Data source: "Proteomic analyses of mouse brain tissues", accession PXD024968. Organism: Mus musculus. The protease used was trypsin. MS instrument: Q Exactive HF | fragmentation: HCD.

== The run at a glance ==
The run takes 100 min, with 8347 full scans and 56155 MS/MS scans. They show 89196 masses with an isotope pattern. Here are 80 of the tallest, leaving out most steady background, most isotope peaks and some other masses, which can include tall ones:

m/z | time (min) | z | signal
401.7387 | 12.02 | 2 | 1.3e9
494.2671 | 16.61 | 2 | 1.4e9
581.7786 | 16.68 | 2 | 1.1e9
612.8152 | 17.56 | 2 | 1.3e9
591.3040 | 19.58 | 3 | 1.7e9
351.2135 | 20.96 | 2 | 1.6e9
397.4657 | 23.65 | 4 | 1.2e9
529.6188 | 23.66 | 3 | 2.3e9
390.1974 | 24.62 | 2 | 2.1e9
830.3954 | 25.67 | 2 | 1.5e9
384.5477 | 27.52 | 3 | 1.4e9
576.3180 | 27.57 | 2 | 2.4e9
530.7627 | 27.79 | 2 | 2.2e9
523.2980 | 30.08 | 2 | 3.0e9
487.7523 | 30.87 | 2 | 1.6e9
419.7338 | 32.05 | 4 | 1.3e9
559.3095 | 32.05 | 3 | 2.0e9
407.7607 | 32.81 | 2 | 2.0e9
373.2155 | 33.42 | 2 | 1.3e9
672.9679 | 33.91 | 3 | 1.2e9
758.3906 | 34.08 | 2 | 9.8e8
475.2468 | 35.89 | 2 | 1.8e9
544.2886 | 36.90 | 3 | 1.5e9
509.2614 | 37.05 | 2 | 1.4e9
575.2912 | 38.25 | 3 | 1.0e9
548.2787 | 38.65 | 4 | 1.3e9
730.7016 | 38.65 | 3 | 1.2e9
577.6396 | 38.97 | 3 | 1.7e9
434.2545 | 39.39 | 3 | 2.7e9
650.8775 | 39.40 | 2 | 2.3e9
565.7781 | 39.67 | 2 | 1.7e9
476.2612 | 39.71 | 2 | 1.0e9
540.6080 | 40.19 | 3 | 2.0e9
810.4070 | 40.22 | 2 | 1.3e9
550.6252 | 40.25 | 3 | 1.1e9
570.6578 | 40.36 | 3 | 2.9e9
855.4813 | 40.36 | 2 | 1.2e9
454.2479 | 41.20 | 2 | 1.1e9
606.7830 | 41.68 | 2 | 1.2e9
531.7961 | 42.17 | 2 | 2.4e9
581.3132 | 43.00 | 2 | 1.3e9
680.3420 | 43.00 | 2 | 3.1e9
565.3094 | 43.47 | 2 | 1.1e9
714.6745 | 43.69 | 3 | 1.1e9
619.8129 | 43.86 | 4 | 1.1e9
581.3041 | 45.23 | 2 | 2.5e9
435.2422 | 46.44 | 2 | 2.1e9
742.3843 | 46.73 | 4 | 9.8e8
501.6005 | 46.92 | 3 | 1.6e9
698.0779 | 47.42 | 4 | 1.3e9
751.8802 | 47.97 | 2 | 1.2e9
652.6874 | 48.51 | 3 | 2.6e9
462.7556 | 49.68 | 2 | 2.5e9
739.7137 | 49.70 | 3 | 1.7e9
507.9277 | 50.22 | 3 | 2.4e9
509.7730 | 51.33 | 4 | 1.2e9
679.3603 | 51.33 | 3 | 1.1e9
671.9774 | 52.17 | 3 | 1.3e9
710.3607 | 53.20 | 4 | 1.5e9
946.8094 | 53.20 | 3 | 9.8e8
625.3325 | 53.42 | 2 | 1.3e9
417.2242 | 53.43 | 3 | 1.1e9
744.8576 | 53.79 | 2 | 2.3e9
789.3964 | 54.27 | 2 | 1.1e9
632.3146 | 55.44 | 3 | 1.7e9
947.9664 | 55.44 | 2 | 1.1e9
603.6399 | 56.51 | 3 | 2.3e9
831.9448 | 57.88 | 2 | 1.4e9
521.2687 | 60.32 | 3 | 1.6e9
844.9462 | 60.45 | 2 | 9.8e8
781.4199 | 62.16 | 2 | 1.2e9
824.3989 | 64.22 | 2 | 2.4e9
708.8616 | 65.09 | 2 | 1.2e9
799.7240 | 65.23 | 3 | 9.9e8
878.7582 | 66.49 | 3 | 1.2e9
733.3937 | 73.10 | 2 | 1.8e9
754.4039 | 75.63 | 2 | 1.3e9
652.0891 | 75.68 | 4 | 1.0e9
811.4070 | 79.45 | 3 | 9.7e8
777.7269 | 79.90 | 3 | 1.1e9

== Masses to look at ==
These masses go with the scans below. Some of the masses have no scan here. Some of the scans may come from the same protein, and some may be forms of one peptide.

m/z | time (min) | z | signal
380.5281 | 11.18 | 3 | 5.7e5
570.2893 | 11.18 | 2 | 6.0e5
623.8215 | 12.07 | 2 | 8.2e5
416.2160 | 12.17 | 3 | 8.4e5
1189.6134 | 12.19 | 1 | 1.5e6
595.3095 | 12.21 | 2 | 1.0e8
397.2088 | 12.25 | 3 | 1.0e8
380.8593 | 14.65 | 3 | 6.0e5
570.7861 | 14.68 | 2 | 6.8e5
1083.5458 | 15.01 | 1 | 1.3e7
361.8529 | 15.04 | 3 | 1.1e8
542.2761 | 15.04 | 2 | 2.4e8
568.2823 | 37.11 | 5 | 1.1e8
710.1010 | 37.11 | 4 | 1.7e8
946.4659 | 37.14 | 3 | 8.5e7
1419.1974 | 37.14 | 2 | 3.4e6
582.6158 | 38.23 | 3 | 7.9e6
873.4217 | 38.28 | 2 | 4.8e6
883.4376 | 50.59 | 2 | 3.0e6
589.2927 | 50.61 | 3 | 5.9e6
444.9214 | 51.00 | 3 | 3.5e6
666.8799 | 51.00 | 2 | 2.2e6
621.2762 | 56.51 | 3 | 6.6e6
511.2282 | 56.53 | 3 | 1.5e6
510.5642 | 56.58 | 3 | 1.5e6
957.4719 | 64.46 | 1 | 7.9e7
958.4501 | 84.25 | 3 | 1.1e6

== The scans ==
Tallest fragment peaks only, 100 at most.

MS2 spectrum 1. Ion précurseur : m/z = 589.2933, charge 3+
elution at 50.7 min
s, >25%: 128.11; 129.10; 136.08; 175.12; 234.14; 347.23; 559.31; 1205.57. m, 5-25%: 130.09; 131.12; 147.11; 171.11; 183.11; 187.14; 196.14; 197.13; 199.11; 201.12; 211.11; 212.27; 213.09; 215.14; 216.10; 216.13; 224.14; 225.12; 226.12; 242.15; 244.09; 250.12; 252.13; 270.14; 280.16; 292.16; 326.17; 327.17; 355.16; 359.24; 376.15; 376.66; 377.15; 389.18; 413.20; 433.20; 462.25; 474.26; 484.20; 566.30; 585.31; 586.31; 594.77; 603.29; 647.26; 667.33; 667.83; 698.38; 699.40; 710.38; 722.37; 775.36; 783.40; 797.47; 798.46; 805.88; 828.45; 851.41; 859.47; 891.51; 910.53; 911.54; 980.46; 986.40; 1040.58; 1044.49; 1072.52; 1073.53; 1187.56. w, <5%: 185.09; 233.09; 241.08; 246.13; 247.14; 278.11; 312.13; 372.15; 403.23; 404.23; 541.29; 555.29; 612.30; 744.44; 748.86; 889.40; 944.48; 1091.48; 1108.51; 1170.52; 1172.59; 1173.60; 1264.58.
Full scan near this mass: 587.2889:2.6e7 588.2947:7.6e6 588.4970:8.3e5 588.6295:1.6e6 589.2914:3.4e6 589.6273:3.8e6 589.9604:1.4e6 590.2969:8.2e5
Peak annotations:
- 128.11: a1+
- 129.10: y1-H2O+
- 559.31: y5+
- 1205.57: y10+
- 136.08: imm. Y
- 234.14: y2+
- 347.23: y3+
- 213.09: PD internal
- 250.12: NY-CO internal
- 722.37: y6+
- 603.29: y10++
- 226.12: PQ internal
- 147.11: y1+
- 183.11: LS-H2O internal
- 270.14: b2+
- 980.46: y8+
- 484.20: PQEE internal
- 292.16: YK internal
- 280.16: y5++
- 326.17: PDL internal
- 130.09: y1-NH3+
- 462.25: y4+
- 355.16: PQE internal
- 647.26: PQEEY internal
- 242.15: a2+
- 667.83: y11++ 13C
- 216.13: y2-H2O+
- 667.33: y11++
- 252.13: b2-H2O+
- 851.41: y7+
- 201.12: LS internal
- 594.77: y10-NH3++
- 1187.56: y10-H2O+
- 1044.49: b8+
- 433.20: b3+
- 413.20: PDLS internal
- 376.15: YPD internal
- 805.88: y13++
- 278.11: NY internal
- 1108.51: y9+
- 541.29: y5-H2O+
- 748.86: y12++
- 1091.48: y9-NH3+
- 185.09: PD-CO internal
Plausible peptides: {"(ac)-LNYKPQEEYPDLSK": 0.90}
Source protein: Creatine kinase M-type (Ckm, P07310)

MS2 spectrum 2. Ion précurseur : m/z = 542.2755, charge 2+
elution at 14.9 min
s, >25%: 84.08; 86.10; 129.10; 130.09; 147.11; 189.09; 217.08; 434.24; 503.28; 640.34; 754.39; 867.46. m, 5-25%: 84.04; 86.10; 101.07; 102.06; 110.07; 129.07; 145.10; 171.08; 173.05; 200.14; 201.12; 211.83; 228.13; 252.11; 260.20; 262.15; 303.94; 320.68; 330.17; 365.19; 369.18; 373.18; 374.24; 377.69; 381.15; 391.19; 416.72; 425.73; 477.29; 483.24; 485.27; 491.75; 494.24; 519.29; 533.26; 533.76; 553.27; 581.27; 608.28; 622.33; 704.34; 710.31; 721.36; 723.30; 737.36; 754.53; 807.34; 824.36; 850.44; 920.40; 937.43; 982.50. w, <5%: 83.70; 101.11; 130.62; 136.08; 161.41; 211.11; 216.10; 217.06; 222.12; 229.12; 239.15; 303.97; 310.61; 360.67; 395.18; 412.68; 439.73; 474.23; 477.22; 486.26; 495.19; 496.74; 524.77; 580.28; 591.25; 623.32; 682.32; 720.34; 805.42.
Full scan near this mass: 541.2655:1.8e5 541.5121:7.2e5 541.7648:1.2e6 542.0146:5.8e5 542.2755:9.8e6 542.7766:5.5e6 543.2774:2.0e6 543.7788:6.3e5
Peak annotations:
- 86.10: imm. L/I
- 129.10: y1-H2O+
- 217.08: b2+
- 147.11: y1+
- 434.24: y7++
- 130.09: y1-NH3+
- 754.39: y6+
- 640.34: y5+
- 84.08: imm. K-NH3
- 189.09: a2+
- 503.28: y4+
- 867.46: y7+
- 491.75: y8++
- 824.36: b7+
- 374.24: y3+
- 425.73: y7-NH3++
- 110.07: imm. H
- 533.76: parent-NH3++
- 377.69: y6++
- 260.20: y2+
- 533.26: parent-H2O++
- 320.68: y5++
- 710.31: b6+
- 737.36: y6-NH3+
- 494.24: LNHE internal
- 330.17: b3+
- 581.27: b5+
- 553.27: a5+
- 84.04: imm. E-H2O
- 228.13: LN internal
- 937.43: b8+
- 381.15: NHE internal
- 252.11: NH internal
- 201.12: DL-CO internal
- 483.24: y8-NH3++
- 369.18: y6-NH3++
- 102.06: imm. E
- 850.44: y7-NH3+
- 200.14: LN-CO internal
- 982.50: y8+
- 920.40: b8-NH3+
- 622.33: y5-H2O+
- 485.27: y4-H2O+
- 365.19: LNH internal
- 412.68: b7++
- 101.11: imm. K
- 229.12: DL internal
- 623.32: y5-NH3+
Plausible peptides: {"TDLNHENLK": 0.99}
Source protein: Creatine kinase M-type (Ckm, P07310)

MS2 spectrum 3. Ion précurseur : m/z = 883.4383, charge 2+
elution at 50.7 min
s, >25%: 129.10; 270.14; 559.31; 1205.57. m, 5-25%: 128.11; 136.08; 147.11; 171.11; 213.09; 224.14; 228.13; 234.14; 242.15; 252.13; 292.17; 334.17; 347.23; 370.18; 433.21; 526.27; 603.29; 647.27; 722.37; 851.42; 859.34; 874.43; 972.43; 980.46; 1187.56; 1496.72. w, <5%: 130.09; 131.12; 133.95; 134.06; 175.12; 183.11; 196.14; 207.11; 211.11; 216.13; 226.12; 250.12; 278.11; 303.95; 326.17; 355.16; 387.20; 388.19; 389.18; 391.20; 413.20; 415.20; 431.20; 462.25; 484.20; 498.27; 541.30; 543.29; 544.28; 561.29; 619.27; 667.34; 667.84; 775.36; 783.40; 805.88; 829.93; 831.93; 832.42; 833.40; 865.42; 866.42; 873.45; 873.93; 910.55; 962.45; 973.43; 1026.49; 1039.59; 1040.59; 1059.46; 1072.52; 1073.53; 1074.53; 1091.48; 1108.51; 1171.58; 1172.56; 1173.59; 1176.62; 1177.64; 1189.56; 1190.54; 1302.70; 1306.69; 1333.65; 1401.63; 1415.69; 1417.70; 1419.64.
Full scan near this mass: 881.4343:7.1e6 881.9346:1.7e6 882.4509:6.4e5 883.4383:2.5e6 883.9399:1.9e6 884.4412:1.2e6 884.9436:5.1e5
Same neutral mass as scan 1, at another charge and at about the same time. The peaks in common include scan 1's y6+, y7+, y8+, y9+, y10+, y10++, y11++ and y13++.
Peak annotations:
- 1205.57: y10+
- 559.31: y5+
- 270.14: b2+
- 129.10: y1-H2O+
- 874.43: parent-H2O++
- 252.13: b2-H2O+
- 292.17: YK internal
- 347.23: y3+
- 722.37: y6+
- 234.14: y2+
- 647.27: PQEEY internal
- 603.29: y10++
- 851.42: y7+
- 213.09: PD internal
- 980.46: y8+
- 136.08: imm. Y
- 1496.72: y12+
- 128.11: a1+
- 433.21: b3+
- 1187.56: y10-H2O+
- 242.15: a2+
- 147.11: y1+
- 226.12: PQ internal
- 1189.56: b9-H2O+
- 484.20: PQEE internal
- 355.16: PQE internal
- 1333.65: y11+
- 1190.54: b9-NH3+
- 1401.63: b11-H2O+
- 1108.51: y9+
- 541.30: y5-H2O+
- 667.84: y11++ 13C
- 250.12: NY-CO internal
- 1026.49: b8-H2O+
- 1419.64: b11+
- 130.09: y1-NH3+
- 667.34: y11++
- 462.25: y4+
- 543.29: b4-H2O+
- 415.20: b3-H2O+
- 544.28: b4-NH3+
- 561.29: b4+
- 833.40: y7-H2O+
- 413.20: PDLS internal
- 326.17: PDL internal
- 278.11: NY internal
- 216.13: y2-H2O+
- 1091.48: y9-NH3+
- 962.45: y8-H2O+
- 805.88: y13++
Plausible peptides: {"(ac)-LNYKPQEEYPDLSK": 0.85}
Source protein: Creatine kinase M-type (Ckm, P07310)

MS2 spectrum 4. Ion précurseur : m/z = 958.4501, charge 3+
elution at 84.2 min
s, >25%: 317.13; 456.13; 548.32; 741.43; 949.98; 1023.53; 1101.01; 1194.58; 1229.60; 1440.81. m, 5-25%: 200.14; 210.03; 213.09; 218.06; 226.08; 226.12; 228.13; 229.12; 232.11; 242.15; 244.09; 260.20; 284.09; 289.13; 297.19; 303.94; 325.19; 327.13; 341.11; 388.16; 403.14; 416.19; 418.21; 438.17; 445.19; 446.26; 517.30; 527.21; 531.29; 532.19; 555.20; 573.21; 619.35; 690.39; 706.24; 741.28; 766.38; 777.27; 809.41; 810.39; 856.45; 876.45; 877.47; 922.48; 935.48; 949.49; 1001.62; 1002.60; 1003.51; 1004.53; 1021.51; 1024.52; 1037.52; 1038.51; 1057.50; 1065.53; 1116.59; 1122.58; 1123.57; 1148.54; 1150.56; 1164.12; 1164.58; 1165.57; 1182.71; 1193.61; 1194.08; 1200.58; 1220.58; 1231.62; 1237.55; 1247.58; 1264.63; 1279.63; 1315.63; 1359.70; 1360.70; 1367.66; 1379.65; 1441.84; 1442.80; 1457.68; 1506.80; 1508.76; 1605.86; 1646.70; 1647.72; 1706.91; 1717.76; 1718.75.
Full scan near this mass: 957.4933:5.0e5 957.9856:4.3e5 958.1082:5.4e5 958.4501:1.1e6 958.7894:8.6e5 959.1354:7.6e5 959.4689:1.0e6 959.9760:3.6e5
Peak annotations:
- 741.43: y6+
- 317.13: b3+
- 1229.60: y21++
- 1194.58: y20++ 13C
- 1506.80: y12+
- 1231.62: y10+
- 1003.51: y8+
- 1165.57: y19++
- 1194.08: y20++
- 1360.70: y11+ 13C
- 1359.70: y11+
- 856.45: y7+
- 418.21: y3+
- 935.48: y15++
- 388.16: GC(cam)VA internal
- 1116.59: y9+
- 244.09: AGD internal
- 228.13: VAG internal
- 289.13: a3+
- 531.29: y4+
- 1706.91: y14+
- 1220.58: y21-H2O++
- 1605.86: y13+
- 416.19: b4+
Plausible peptides: {"VGC(cam)VAGDEESYTVFKDLFDPIIQDR": 0.90}
Source protein: Creatine kinase M-type (Ckm, P07310)

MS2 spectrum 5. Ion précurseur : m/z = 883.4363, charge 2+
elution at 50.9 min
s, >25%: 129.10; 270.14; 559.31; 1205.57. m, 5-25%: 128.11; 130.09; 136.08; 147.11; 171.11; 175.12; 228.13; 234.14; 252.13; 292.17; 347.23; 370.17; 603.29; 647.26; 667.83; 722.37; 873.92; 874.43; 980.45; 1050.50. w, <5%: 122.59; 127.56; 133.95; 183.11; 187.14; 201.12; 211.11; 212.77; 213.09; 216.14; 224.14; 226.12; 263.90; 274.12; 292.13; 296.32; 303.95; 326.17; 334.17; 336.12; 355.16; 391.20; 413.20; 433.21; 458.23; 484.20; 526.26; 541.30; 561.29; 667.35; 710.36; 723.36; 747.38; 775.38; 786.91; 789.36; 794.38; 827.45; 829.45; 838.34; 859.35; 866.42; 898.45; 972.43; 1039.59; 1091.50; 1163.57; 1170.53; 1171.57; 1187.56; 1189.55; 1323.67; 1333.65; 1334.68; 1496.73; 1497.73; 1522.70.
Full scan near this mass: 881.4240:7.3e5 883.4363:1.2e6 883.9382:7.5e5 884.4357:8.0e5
The same neutral mass as scan 1, at another charge and at about the same time. Shared peaks include scan 1's y1+, y2+, y3+, y5+, y6+, y8+, y10+ and y10++.
Peak annotations:
- 1205.57: y10+
- 129.10: y1-H2O+
- 559.31: y5+
- 270.14: b2+
- 874.43: parent-H2O++
- 252.13: b2-H2O+
- 292.17: YK internal
- 234.14: y2+
- 722.37: y6+
- 347.23: y3+
- 136.08: imm. Y
- 647.26: PQEEY internal
- 147.11: y1+
- 603.29: y10++
- 130.09: y1-NH3+
- 980.45: y8+
- 128.11: a1+
- 1497.73: y12+ 13C
- 1189.55: b9-H2O+
- 226.12: PQ internal
- 213.09: PD internal
- 216.14: y2-H2O+
- 1187.56: y10-H2O+
- 1333.65: y11+
- 1496.73: y12+
- 413.20: PDLS internal
- 1091.50: y9-NH3+
- 433.21: b3+
- 541.30: y5-H2O+
- 355.16: PQE internal
- 484.20: PQEE internal
- 326.17: PDL internal
- 183.11: LS-H2O internal
- 458.23: b7++
- 201.12: LS internal
Plausible peptides: {"(ac)-LNYKPQEEYPDLSK": 0.85}
Source protein: Creatine kinase M-type (Ckm, P07310)

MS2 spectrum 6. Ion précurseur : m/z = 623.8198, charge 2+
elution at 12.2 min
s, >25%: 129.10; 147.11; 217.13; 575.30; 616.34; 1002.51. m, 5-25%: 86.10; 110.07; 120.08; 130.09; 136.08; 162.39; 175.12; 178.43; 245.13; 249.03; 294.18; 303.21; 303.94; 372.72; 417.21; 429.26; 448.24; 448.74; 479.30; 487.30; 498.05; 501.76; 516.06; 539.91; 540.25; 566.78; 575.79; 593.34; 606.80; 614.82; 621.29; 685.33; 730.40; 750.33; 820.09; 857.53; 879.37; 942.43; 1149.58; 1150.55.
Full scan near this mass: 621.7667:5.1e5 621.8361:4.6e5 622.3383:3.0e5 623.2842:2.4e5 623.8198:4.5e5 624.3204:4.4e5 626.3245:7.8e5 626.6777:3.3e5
Peak annotations:
- 129.10: y1-H2O+
- 217.13: a2+
- 147.11: y1+
- 1002.51: y8+
- 575.30: y9++
- 245.13: b2+
- 120.08: imm. F
- 110.07: imm. H
- 730.40: y5+
- 593.34: y4+
- 294.18: y2+
- 750.33: b7-H2O+
- 1149.58: y9+
- 501.76: y8++
- 130.09: y1-NH3+
- 566.78: y9-NH3++
- 479.30: y3+
- 614.82: parent-H2O++
Plausible peptides: {"PFGNTHNK(cam)FK": 0.90}
Source protein: Creatine kinase M-type (Ckm, P07310)

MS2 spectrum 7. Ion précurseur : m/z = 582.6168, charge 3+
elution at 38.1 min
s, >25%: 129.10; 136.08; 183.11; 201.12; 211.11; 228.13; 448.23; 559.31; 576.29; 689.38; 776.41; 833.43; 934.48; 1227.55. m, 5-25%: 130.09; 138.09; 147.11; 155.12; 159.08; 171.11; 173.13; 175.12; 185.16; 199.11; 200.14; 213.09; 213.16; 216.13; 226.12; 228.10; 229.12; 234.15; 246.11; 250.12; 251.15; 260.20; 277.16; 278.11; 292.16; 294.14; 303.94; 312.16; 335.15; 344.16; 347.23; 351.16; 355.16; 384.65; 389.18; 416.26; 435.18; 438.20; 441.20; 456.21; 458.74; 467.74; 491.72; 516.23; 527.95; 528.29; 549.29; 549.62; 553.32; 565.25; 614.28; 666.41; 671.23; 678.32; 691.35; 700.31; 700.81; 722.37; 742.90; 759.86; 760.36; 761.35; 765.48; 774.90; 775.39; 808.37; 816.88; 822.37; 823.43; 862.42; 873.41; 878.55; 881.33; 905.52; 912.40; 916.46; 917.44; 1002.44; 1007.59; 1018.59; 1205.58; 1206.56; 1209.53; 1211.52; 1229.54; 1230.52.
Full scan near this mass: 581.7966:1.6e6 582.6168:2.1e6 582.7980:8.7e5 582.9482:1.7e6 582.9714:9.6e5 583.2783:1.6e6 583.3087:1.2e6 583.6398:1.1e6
Against scan 5, the neutral mass is about 20.03 Da lighter. The peaks in common include scan 5's y1+, y2+, y3+, y5+ and y6+.
Peak annotations:
- 129.10: y1-H2O+
- 1227.55: y10+
- 228.13: b2+
- 559.31: y5+
- 136.08: imm. Y
- 211.11: b2-NH3+
- 614.28: y10++
- 816.88: y13++
- 147.11: y1+
- 234.15: y2+
- 130.09: y1-NH3+
- 347.23: y3+
- 759.86: y12++
- 678.32: y11++
- 808.37: y13-NH3++
- 700.81: b11++ 13C
- 722.37: y6+
- 200.14: a2+
- 1209.53: y10-H2O+
- 216.13: y2-H2O+
- 873.41: y7+
- 700.31: b11++
- 1002.44: y8+
- 355.16: PQE internal
Plausible peptides: {"LNYKPQEEYPDLSK and a sodium ion in place of a proton (+21.982 Da), position not fixed by the fragments": 0.90}
Source protein: Creatine kinase M-type (Ckm, P07310)

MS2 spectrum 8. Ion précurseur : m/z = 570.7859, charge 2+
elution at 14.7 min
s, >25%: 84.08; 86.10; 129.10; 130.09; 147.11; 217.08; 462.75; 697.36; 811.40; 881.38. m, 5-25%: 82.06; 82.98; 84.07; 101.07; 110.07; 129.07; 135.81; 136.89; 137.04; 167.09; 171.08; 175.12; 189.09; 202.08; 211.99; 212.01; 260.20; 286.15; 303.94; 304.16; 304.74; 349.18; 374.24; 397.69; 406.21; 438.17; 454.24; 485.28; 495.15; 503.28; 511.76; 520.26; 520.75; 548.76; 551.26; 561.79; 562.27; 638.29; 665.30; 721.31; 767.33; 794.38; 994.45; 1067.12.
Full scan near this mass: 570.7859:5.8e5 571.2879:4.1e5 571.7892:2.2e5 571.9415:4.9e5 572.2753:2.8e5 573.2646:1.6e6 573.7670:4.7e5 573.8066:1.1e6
Compared with scan 2, this peptide measures about 57.02 Da heavier. Shared peaks include that scan's b2+, y1+, y2+, y3+ and y4+. Moved by the same mass: scan 2's b5+ to 638.29, b6+ to 767.33, b7+ to 881.38, b8+ to 994.45, y5+ to 697.36.
Peak annotations:
- 129.10: y1-H2O+
- 86.10: imm. L/I
- 147.11: y1+
- 130.09: y1-NH3+
- 84.08: imm. K-NH3
- 462.75: y7++
- 217.08: b2+
- 881.38: b7+
- 697.36: y5+
- 811.40: y6+
- 260.20: y2+
- 520.26: y8++
- 562.27: parent-NH3++
- 994.45: b8+
- 189.09: a2+
- 767.33: b6+
- 638.29: b5+
- 454.24: y7-NH3++
- 110.07: imm. H
- 374.24: y3+
- 503.28: y4+
- 406.21: y6++
- 561.79: parent-H2O++
- 438.17: NH(cam)E internal
- 794.38: y6-NH3+
- 511.76: y8-NH3++
- 397.69: y6-NH3++
- 551.26: LNH(cam)E internal
Plausible peptides: {"TDLNH(cam)ENLK": 0.90}
Source protein: Creatine kinase M-type (Ckm, P07310)

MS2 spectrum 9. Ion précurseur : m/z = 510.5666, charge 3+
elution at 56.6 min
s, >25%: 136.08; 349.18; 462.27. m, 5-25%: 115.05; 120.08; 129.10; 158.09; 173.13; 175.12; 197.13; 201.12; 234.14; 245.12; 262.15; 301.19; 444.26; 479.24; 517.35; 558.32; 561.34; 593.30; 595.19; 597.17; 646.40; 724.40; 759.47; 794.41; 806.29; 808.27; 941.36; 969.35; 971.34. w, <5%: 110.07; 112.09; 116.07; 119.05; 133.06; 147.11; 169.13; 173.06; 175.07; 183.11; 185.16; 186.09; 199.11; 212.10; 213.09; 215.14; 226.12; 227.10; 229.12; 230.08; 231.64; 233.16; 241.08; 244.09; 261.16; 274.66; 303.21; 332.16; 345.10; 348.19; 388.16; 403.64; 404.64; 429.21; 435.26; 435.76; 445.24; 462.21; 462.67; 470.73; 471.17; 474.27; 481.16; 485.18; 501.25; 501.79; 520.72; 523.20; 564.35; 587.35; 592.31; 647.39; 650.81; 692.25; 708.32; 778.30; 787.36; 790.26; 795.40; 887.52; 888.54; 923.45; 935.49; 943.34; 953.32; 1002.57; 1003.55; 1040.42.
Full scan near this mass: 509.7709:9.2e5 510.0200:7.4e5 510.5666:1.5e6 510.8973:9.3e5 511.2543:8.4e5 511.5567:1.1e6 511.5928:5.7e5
Peak annotations:
- 462.27: y4+
- 136.08: imm. Y
- 349.18: y3+
- 561.34: y5+
- 175.12: y1+
- 806.29: b8+
- 595.19: b6+
- 941.36: a9+
- 173.13: LS-CO internal
- 724.40: y6+
- 969.35: b9+
- 158.09: y1-NH3+
- 201.12: LS internal
- 444.26: y4-H2O+
- 115.05: b2+
- 245.12: y2-NH3+
- 262.15: y2+
- 593.30: y10++
- 445.24: y4-NH3+
- 230.08: b3+
- 650.81: y11++
- 708.32: y12++
- 332.16: y3-NH3+
- 935.49: y8+
- 231.64: y4++
- 212.10: PN internal
- 692.25: b7+
- 175.07: SS internal
- 778.30: a8+
- 183.11: LS-H2O internal
- 173.06: GD internal
- 481.16: DDLD(na) internal
- 345.10: b4+
- 229.12: DL internal
- 112.09: imm. R-NH3
Plausible peptides: {"GGDDLDPNYVLSSR, carrying a sodium ion in place of a proton (+21.982 Da) at an undetermined site": 0.90}
Source protein: Creatine kinase M-type (Ckm, P07310) (or a close relative)

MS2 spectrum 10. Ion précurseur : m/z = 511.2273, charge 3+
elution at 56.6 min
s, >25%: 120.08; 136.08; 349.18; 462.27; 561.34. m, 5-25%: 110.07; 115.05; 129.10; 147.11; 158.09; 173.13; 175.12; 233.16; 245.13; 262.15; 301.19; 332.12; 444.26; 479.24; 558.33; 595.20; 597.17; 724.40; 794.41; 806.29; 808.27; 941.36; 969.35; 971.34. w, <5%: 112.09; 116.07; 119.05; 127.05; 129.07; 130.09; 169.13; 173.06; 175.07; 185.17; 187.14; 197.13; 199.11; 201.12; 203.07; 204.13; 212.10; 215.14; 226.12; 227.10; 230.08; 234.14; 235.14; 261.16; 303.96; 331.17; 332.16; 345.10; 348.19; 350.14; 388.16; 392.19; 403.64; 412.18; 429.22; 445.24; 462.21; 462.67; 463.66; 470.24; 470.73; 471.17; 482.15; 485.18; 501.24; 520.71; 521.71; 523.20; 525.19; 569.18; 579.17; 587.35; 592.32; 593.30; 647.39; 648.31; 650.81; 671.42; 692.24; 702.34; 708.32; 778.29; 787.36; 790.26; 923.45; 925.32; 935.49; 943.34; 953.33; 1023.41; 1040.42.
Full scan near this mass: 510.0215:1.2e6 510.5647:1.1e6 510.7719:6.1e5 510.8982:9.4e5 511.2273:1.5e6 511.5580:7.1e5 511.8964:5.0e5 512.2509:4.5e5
Against scan 9, this peptide measures about 1.98 Da heavier. The peaks in common include scan 9's b4+, y1+, y2+, y3+, y4+, y5+, y6+ and y8+. Moved by the same mass: that scan's b6+ to 597.17, b8+ to 808.27, b9+ to 971.34.
Peak annotations:
- 462.27: y4+
- 136.08: imm. Y
- 349.18: y3+
- 561.34: y5+
- 175.12: y1+
- 808.27: b8+
- 597.17: b6+
- 971.34: b9+
- 115.05: b2+
- 173.13: LS-CO internal
- 724.40: y6+
- 158.09: y1-NH3+
- 245.13: y2-NH3+
- 262.15: y2+
- 444.26: y4-H2O+
- 201.12: LS internal
- 230.08: b3+
- 943.34: a9+
- 445.24: y4-NH3+
- 332.16: y3-NH3+
- 953.33: b9-H2O+
- 212.10: PN internal
- 175.07: SS internal
- 790.26: b8-H2O+
- 331.17: y3-H2O+
- 935.49: y8+
- 173.06: GD internal
- 579.17: b6-H2O+
- 345.10: b4+
- 569.18: a6+
- 112.09: imm. R-NH3
Plausible peptides: {"GGDDLDPNYVLSSR with an aluminium ion in place of three protons (+23.958 Da) (unlocalised)": 0.90}
Source protein: Creatine kinase M-type (Ckm, P07310) (or a close relative)

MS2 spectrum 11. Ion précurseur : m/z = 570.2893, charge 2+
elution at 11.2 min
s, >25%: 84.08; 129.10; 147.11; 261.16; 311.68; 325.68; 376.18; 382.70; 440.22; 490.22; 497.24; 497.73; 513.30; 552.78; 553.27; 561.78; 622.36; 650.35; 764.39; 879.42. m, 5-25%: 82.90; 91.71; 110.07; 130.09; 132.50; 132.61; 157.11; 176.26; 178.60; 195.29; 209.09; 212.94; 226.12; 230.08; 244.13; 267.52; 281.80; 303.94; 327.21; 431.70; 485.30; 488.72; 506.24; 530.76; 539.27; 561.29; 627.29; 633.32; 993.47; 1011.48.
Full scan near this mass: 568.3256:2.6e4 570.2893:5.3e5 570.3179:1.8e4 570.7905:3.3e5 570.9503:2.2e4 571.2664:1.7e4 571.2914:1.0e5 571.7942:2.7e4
Peak annotations:
- 879.42: b7+
- 129.10: y1-H2O+
- 561.78: parent-NH3++
- 440.22: b7++
- 261.16: y2+
- 84.08: imm. K-NH3
- 513.30: b4+
- 650.35: b5+
- 147.11: y1+
- 497.24: b8++
- 382.70: b6++
- 490.22: y4+
- 622.36: a5+
- 325.68: b5++
- 376.18: y3+
- 764.39: b6+
- 110.07: imm. H
- 485.30: a4+
- 561.29: parent-H2O++
- 244.13: y2-NH3+
- 327.21: b3+
- 431.70: b7-NH3++
- 488.72: b8-NH3++
- 627.29: y5+
- 633.32: b5-NH3+
- 130.09: y1-NH3+
- 993.47: b8+
- 230.08: ND internal
Plausible peptides: {"RGIWHNDNK": 0.99}
Source protein: Creatine kinase M-type (Ckm, P07310) (or a close relative)

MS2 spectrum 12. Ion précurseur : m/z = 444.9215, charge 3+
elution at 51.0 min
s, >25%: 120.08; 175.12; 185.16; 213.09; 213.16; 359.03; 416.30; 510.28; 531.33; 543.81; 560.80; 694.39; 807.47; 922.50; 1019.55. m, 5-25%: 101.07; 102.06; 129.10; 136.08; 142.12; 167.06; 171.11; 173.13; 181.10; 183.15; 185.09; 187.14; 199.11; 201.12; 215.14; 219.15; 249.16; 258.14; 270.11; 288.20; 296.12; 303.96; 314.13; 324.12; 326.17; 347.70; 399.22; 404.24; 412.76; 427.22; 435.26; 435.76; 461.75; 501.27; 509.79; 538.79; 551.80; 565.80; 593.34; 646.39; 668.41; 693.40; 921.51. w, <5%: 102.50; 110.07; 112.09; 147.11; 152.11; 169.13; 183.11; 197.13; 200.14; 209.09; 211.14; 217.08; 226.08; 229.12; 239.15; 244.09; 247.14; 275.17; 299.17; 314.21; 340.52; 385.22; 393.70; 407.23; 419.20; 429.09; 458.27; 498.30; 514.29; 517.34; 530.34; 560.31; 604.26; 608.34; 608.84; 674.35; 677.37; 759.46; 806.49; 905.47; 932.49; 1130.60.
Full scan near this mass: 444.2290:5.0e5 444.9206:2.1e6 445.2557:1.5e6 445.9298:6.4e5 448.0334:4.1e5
Peak annotations:
- 510.28: y8++
- 185.16: a2+
- 922.50: y7+
- 694.39: y5+
- 807.47: y6+
- 213.09: PD internal
- 416.30: y3+
- 213.16: b2+
- 531.33: y4+
- 560.80: y9++
- 175.12: y1+
- 1019.55: y8+
- 314.13: TPD internal
- 187.14: LT-CO internal
- 461.75: y7++
- 136.08: imm. Y
- 326.17: PDL internal
- 404.24: y6++
- 171.11: TP-CO internal
- 215.14: LT internal
- 185.09: PD-CO internal
- 288.20: y2+
- 201.12: DL-CO internal
- 199.11: TP internal
- 296.12: TPD-H2O internal
- 427.22: LTPD internal
- 501.27: y8-H2O++
- 347.70: y5++
- 551.80: y9-H2O++
- 181.10: TP-H2O internal
- 229.12: DL internal
- 340.52: y8+++
- 314.21: b3+
- 608.84: y10-H2O++ 13C
- 608.34: y10-H2O++
- 604.26: PDLYN(deam) internal
- 905.47: y7-NH3+
- 197.13: LT-H2O internal
- 200.14: y3-NH3++
- 677.37: y5-NH3+
- 514.29: y4-NH3+
- 112.09: imm. R-NH3
Plausible peptides: {"VLTPDLYN(deam)KLR": 0.99}
Source protein: Creatine kinase M-type (Ckm, P07310)

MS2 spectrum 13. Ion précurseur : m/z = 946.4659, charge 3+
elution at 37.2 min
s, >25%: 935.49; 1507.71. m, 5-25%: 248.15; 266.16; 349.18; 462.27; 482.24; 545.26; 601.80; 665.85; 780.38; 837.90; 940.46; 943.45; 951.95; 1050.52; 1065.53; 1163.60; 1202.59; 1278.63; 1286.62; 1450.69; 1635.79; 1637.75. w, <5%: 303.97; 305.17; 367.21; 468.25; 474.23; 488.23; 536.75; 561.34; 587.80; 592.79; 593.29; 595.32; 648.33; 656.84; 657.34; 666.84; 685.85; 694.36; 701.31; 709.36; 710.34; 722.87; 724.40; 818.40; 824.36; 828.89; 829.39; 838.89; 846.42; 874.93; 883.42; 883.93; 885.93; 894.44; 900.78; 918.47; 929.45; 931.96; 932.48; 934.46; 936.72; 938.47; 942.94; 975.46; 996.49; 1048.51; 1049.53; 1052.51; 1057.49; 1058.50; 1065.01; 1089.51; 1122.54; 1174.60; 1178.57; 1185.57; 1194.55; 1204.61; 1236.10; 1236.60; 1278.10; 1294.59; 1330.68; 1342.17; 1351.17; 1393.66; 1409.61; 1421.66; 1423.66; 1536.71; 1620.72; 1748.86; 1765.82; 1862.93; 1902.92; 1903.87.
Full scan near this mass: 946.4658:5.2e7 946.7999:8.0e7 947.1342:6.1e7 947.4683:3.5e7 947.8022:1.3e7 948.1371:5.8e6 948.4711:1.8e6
Relative to scan 10, the neutral mass is about 1305.72 Da heavier. Recurring here: scan 10's y3+, y4+, y5+, y6+ and y8+. Moved by the same mass: that scan's b6+ to 1902.92 (b17+ here).
Peak annotations:
- 935.49: y8+
- 1507.71: y14+
- 266.16: b2+
- 951.95: b17++
- 1163.60: y10+
- 1278.63: y11+
- 1050.52: y9+
- 1286.62: y23++
- 248.15: b2-H2O+
- 601.80: b10++
- 665.85: b11++
- 943.45: b17-NH3++
- 545.26: b9++
- 837.90: b15++
- 1450.69: y13+
- 1202.59: b10+
- 462.27: y4+
- 1635.79: y15+
- 940.46: parent-H2O+++
- 349.18: y3+
- 482.24: b4+
- 780.38: b14++
- 894.44: b16++
- 561.34: y5+
- 975.46: b8+
- 1278.10: y23-NH3++
- 942.94: b17-H2O++
- 709.36: b6+
- 818.40: y15++
- 1089.51: b9+
- 694.36: b12++
- 595.32: b5+
- 829.39: b7-NH3+
- 846.42: b7+
- 724.40: y6+
- 1178.57: y21++
- 468.25: y8++
- 1393.66: y12+
- 1236.60: b22-NH3++
- 1065.01: y19++
- 488.23: b8++
- 367.21: b3+
- 1185.57: b10-NH3+
- 536.75: b9-NH3++
- 593.29: b10-NH3++
- 900.78: y24+++
- 722.87: b13++
- 874.93: y16++
- 1862.93: y17+
- 1342.17: y24-NH3++
- 657.34: b11-NH3++
- 1174.60: a10+
- 885.93: b16-NH3++
- 656.84: b11-H2O++
- 474.23: PNYV internal
- 1902.92: b17+
- 1236.10: y22++
- 1748.86: y16+
- 685.85: b12-NH3++
- 1048.51: b19-H2O++
- 1330.68: b11+
- 931.96: y17++
- 918.47: y8-NH3+
- 592.79: b10-H2O++
- 1057.49: b19++
- 996.49: y18++
- 828.89: b15-H2O++
Plausible peptides: {"HKTDLNHENLKGGDDLDPNYVLSSR": 0.99}
Source protein: Creatine kinase M-type (Ckm, P07310)

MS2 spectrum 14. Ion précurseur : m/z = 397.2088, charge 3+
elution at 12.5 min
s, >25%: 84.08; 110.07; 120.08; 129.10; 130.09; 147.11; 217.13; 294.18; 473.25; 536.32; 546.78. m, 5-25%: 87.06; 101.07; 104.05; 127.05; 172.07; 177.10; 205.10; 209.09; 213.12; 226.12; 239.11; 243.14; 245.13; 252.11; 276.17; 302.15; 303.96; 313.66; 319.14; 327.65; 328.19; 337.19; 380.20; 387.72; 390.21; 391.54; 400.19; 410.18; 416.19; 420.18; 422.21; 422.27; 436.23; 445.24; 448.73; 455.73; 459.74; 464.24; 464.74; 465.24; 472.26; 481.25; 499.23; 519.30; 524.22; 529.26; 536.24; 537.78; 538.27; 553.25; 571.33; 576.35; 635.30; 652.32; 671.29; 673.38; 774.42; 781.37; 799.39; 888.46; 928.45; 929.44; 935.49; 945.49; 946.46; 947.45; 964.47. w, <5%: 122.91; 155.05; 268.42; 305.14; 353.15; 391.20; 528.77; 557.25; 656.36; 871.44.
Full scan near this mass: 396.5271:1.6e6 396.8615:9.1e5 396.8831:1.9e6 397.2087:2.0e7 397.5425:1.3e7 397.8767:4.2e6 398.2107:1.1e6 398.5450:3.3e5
Compared with scan 6, this peptide measures about 57.02 Da lighter. Shared peaks include scan 6's b2+, y1+ and y2+. Shifted by that mass, divided by the ion's charge: that scan's y3+ to 422.27, y4+ to 536.32, y5+ to 673.38, y8+ to 945.49, y8++ to 473.25.
Peak annotations:
- 129.10: y1-H2O+
- 120.08: imm. F
- 217.13: a2+
- 84.08: imm. K-NH3
- 546.78: y9++
- 147.11: y1+
- 473.25: y8++
- 110.07: imm. H
- 130.09: y1-NH3+
- 294.18: y2+
- 536.32: y4+
- 673.38: y5+
- 537.78: y9-H2O++
- 205.10: FG internal
- 464.74: y8-NH3++
- 464.24: y8-H2O++
- 538.27: y9-NH3++
- 928.45: y8-NH3+
- 245.13: b2+
- 422.27: y3+
- 276.17: y2-H2O+
- 177.10: FG-CO internal
- 945.49: y8+
- 436.23: y7-NH3++
- 416.19: b4+
- 319.14: b6-NH3++
- 774.42: y6+
- 410.18: GNTH internal
- 327.65: b6++
- 387.72: y6++
- 172.07: GN internal
- 888.46: y7+
- 380.20: HNK internal
- 243.14: NK internal
- 519.30: y4-NH3+
- 499.23: b5-H2O+
- 337.19: y5++
- 252.11: HN internal
- 239.11: TH internal
- 448.73: b8++
- 87.06: imm. N
- 481.25: THNK internal
- 420.18: FGNT internal
- 391.54: parent-H2O+++ 13C
- 302.15: b3+
- 871.44: y7-NH3+
- 391.20: parent-H2O+++
- 656.36: y5-NH3+
- 353.15: NTH internal
Plausible peptides: {"PFGNTHNKFK": 0.99}
Source protein: Creatine kinase M-type (Ckm, P07310)

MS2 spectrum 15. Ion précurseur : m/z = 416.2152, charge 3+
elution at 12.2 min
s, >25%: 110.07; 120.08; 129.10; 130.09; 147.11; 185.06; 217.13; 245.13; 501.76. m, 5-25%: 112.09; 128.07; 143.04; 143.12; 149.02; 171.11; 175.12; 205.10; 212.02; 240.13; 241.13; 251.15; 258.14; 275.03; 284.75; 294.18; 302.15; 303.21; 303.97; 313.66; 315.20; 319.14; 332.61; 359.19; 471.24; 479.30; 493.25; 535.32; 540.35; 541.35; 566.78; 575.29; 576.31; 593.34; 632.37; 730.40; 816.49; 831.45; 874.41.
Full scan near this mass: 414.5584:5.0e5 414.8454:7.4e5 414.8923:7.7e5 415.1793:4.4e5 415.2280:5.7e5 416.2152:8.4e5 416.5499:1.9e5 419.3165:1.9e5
Same neutral mass as scan 6, in a different charge state and at about the same time. Recurring here: that scan's b2+, y1+, y2+, y3+, y4+, y5+, y8++ and y9++.
Peak annotations:
- 129.10: y1-H2O+
- 120.08: imm. F
- 217.13: a2+
- 110.07: imm. H
- 147.11: y1+
- 501.76: y8++
- 130.09: y1-NH3+
- 245.13: b2+
- 575.29: y9++
- 730.40: y5+
- 294.18: y2+
- 593.34: y4+
- 302.15: b3+
- 576.31: y4-NH3+
- 205.10: FG internal
- 479.30: y3+
- 566.78: y9-NH3++
- 319.14: b6-NH3++
- 493.25: y8-NH3++
- 831.45: y6+
Plausible peptides: {"PFGNTHNK(cam)FK": 0.90}
Source protein: Creatine kinase M-type (Ckm, P07310)

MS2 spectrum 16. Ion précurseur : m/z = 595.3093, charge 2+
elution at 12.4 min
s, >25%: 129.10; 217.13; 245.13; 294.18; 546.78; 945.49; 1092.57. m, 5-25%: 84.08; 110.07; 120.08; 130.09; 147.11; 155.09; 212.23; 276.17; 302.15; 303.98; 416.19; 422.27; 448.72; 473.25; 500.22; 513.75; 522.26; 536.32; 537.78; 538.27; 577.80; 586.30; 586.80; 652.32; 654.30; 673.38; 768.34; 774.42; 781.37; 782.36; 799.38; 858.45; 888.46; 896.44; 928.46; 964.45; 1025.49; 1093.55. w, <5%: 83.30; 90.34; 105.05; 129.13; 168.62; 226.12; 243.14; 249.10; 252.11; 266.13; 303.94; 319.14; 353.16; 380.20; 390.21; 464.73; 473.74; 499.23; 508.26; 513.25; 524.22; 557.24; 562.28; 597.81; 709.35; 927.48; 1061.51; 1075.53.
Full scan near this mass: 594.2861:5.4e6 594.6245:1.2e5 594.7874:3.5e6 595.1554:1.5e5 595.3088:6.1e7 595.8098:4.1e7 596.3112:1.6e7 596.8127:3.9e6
Same neutral mass as scan 14, in a different charge state and at about the same time. Recurring here: scan 14's y3+, y4+, y5+, y6+, y7+, y8+, y8++ and y9++.
Peak annotations:
- 217.13: a2+
- 945.49: y8+
- 129.10: y1-H2O+
- 546.78: y9++
- 294.18: y2+
- 245.13: b2+
- 1092.57: y9+
- 147.11: y1+
- 928.46: y8-NH3+
- 130.09: y1-NH3+
- 110.07: imm. H
- 84.08: imm. K-NH3
- 586.80: parent-NH3++
- 673.38: y5+
- 120.08: imm. F
- 536.32: y4+
- 473.25: y8++
- 522.26: b9++
- 586.30: parent-H2O++
- 302.15: b3+
- 654.30: b6+
- 774.42: y6+
- 896.44: b8+
- 422.27: y3+
- 538.27: y9-NH3++
- 276.17: y2-H2O+
- 448.72: b8++
- 888.46: y7+
- 537.78: y9-H2O++
- 768.34: b7+
- 500.22: b5-NH3+
- 1025.49: b9-H2O+
- 513.75: b9-NH3++
- 416.19: b4+
- 513.25: b9-H2O++
- 380.20: HNK internal
- 1075.53: y9-NH3+
- 499.23: b5-H2O+
- 927.48: y8-H2O+
- 243.14: NK internal
- 319.14: b6-NH3++
- 353.16: NTH internal
- 252.11: HN internal
- 464.73: y8-NH3++
- 390.21: NKF internal
Plausible peptides: {"PFGNTHNKFK": 0.99}
Source protein: Creatine kinase M-type (Ckm, P07310)

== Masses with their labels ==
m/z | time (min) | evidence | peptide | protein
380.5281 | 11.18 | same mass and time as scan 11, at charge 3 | RGIWHNDNK | Ckm (or a close relative)
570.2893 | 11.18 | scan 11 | RGIWHNDNK | Ckm (or a close relative)
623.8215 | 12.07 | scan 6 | PFGNTHNK(cam)FK | Ckm
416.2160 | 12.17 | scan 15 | PFGNTHNK(cam)FK | Ckm
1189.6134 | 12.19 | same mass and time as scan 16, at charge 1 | PFGNTHNKFK | Ckm
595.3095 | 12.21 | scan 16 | PFGNTHNKFK | Ckm
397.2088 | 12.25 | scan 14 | PFGNTHNKFK | Ckm
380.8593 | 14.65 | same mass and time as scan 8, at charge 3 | TDLNH(cam)ENLK | Ckm
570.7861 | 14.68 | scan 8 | TDLNH(cam)ENLK | Ckm
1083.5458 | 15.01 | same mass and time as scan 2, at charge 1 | TDLNHENLK | Ckm
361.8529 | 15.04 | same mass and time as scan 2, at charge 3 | TDLNHENLK | Ckm
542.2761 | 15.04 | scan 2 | TDLNHENLK | Ckm
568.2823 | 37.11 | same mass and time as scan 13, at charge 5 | HKTDLNHENLKGGDDLDPNYVLSSR | Ckm
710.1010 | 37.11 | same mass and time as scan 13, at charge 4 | HKTDLNHENLKGGDDLDPNYVLSSR | Ckm
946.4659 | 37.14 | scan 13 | HKTDLNHENLKGGDDLDPNYVLSSR | Ckm
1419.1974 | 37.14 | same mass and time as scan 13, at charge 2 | HKTDLNHENLKGGDDLDPNYVLSSR | Ckm
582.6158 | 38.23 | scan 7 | LNYKPQEEYPDLSK and a sodium ion in place of a proton (+21.982 Da), position not fixed by the fragments | Ckm
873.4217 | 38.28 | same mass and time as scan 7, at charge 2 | LNYKPQEEYPDLSK plus a sodium ion in place of a proton (+21.982 Da), site not determined | Ckm
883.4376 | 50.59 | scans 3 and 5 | (ac)-LNYKPQEEYPDLSK | Ckm
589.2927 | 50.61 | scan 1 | (ac)-LNYKPQEEYPDLSK | Ckm
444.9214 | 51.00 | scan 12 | VLTPDLYN(deam)KLR | Ckm
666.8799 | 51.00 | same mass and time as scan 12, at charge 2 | VLTPDLYN(deam)KLR | Ckm
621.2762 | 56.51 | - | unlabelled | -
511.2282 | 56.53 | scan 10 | GGDDLDPNYVLSSR with an aluminium ion in place of three protons (+23.958 Da) (unlocalised) | Ckm (or a close relative)
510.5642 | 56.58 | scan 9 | GGDDLDPNYVLSSR with a sodium ion in place of a proton (+21.982 Da) (unlocalised) | Ckm (or a close relative)
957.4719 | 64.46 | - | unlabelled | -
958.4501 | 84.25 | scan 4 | VGC(cam)VAGDEESYTVFKDLFDPIIQDR | Ckm

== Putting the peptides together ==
- Scans 1, 2, 3, 4, 5, 6, 7, 8, 9, 10, 11, 12, 13, 14, 15 and 16: 8 peptides of Creatine kinase M-type (Ckm, P07310). These scans cover residues 2-25, 33-43, 72-96, 106-130 and 215-223 of its 381 residues. 2 of the peptides could also come from a close relative.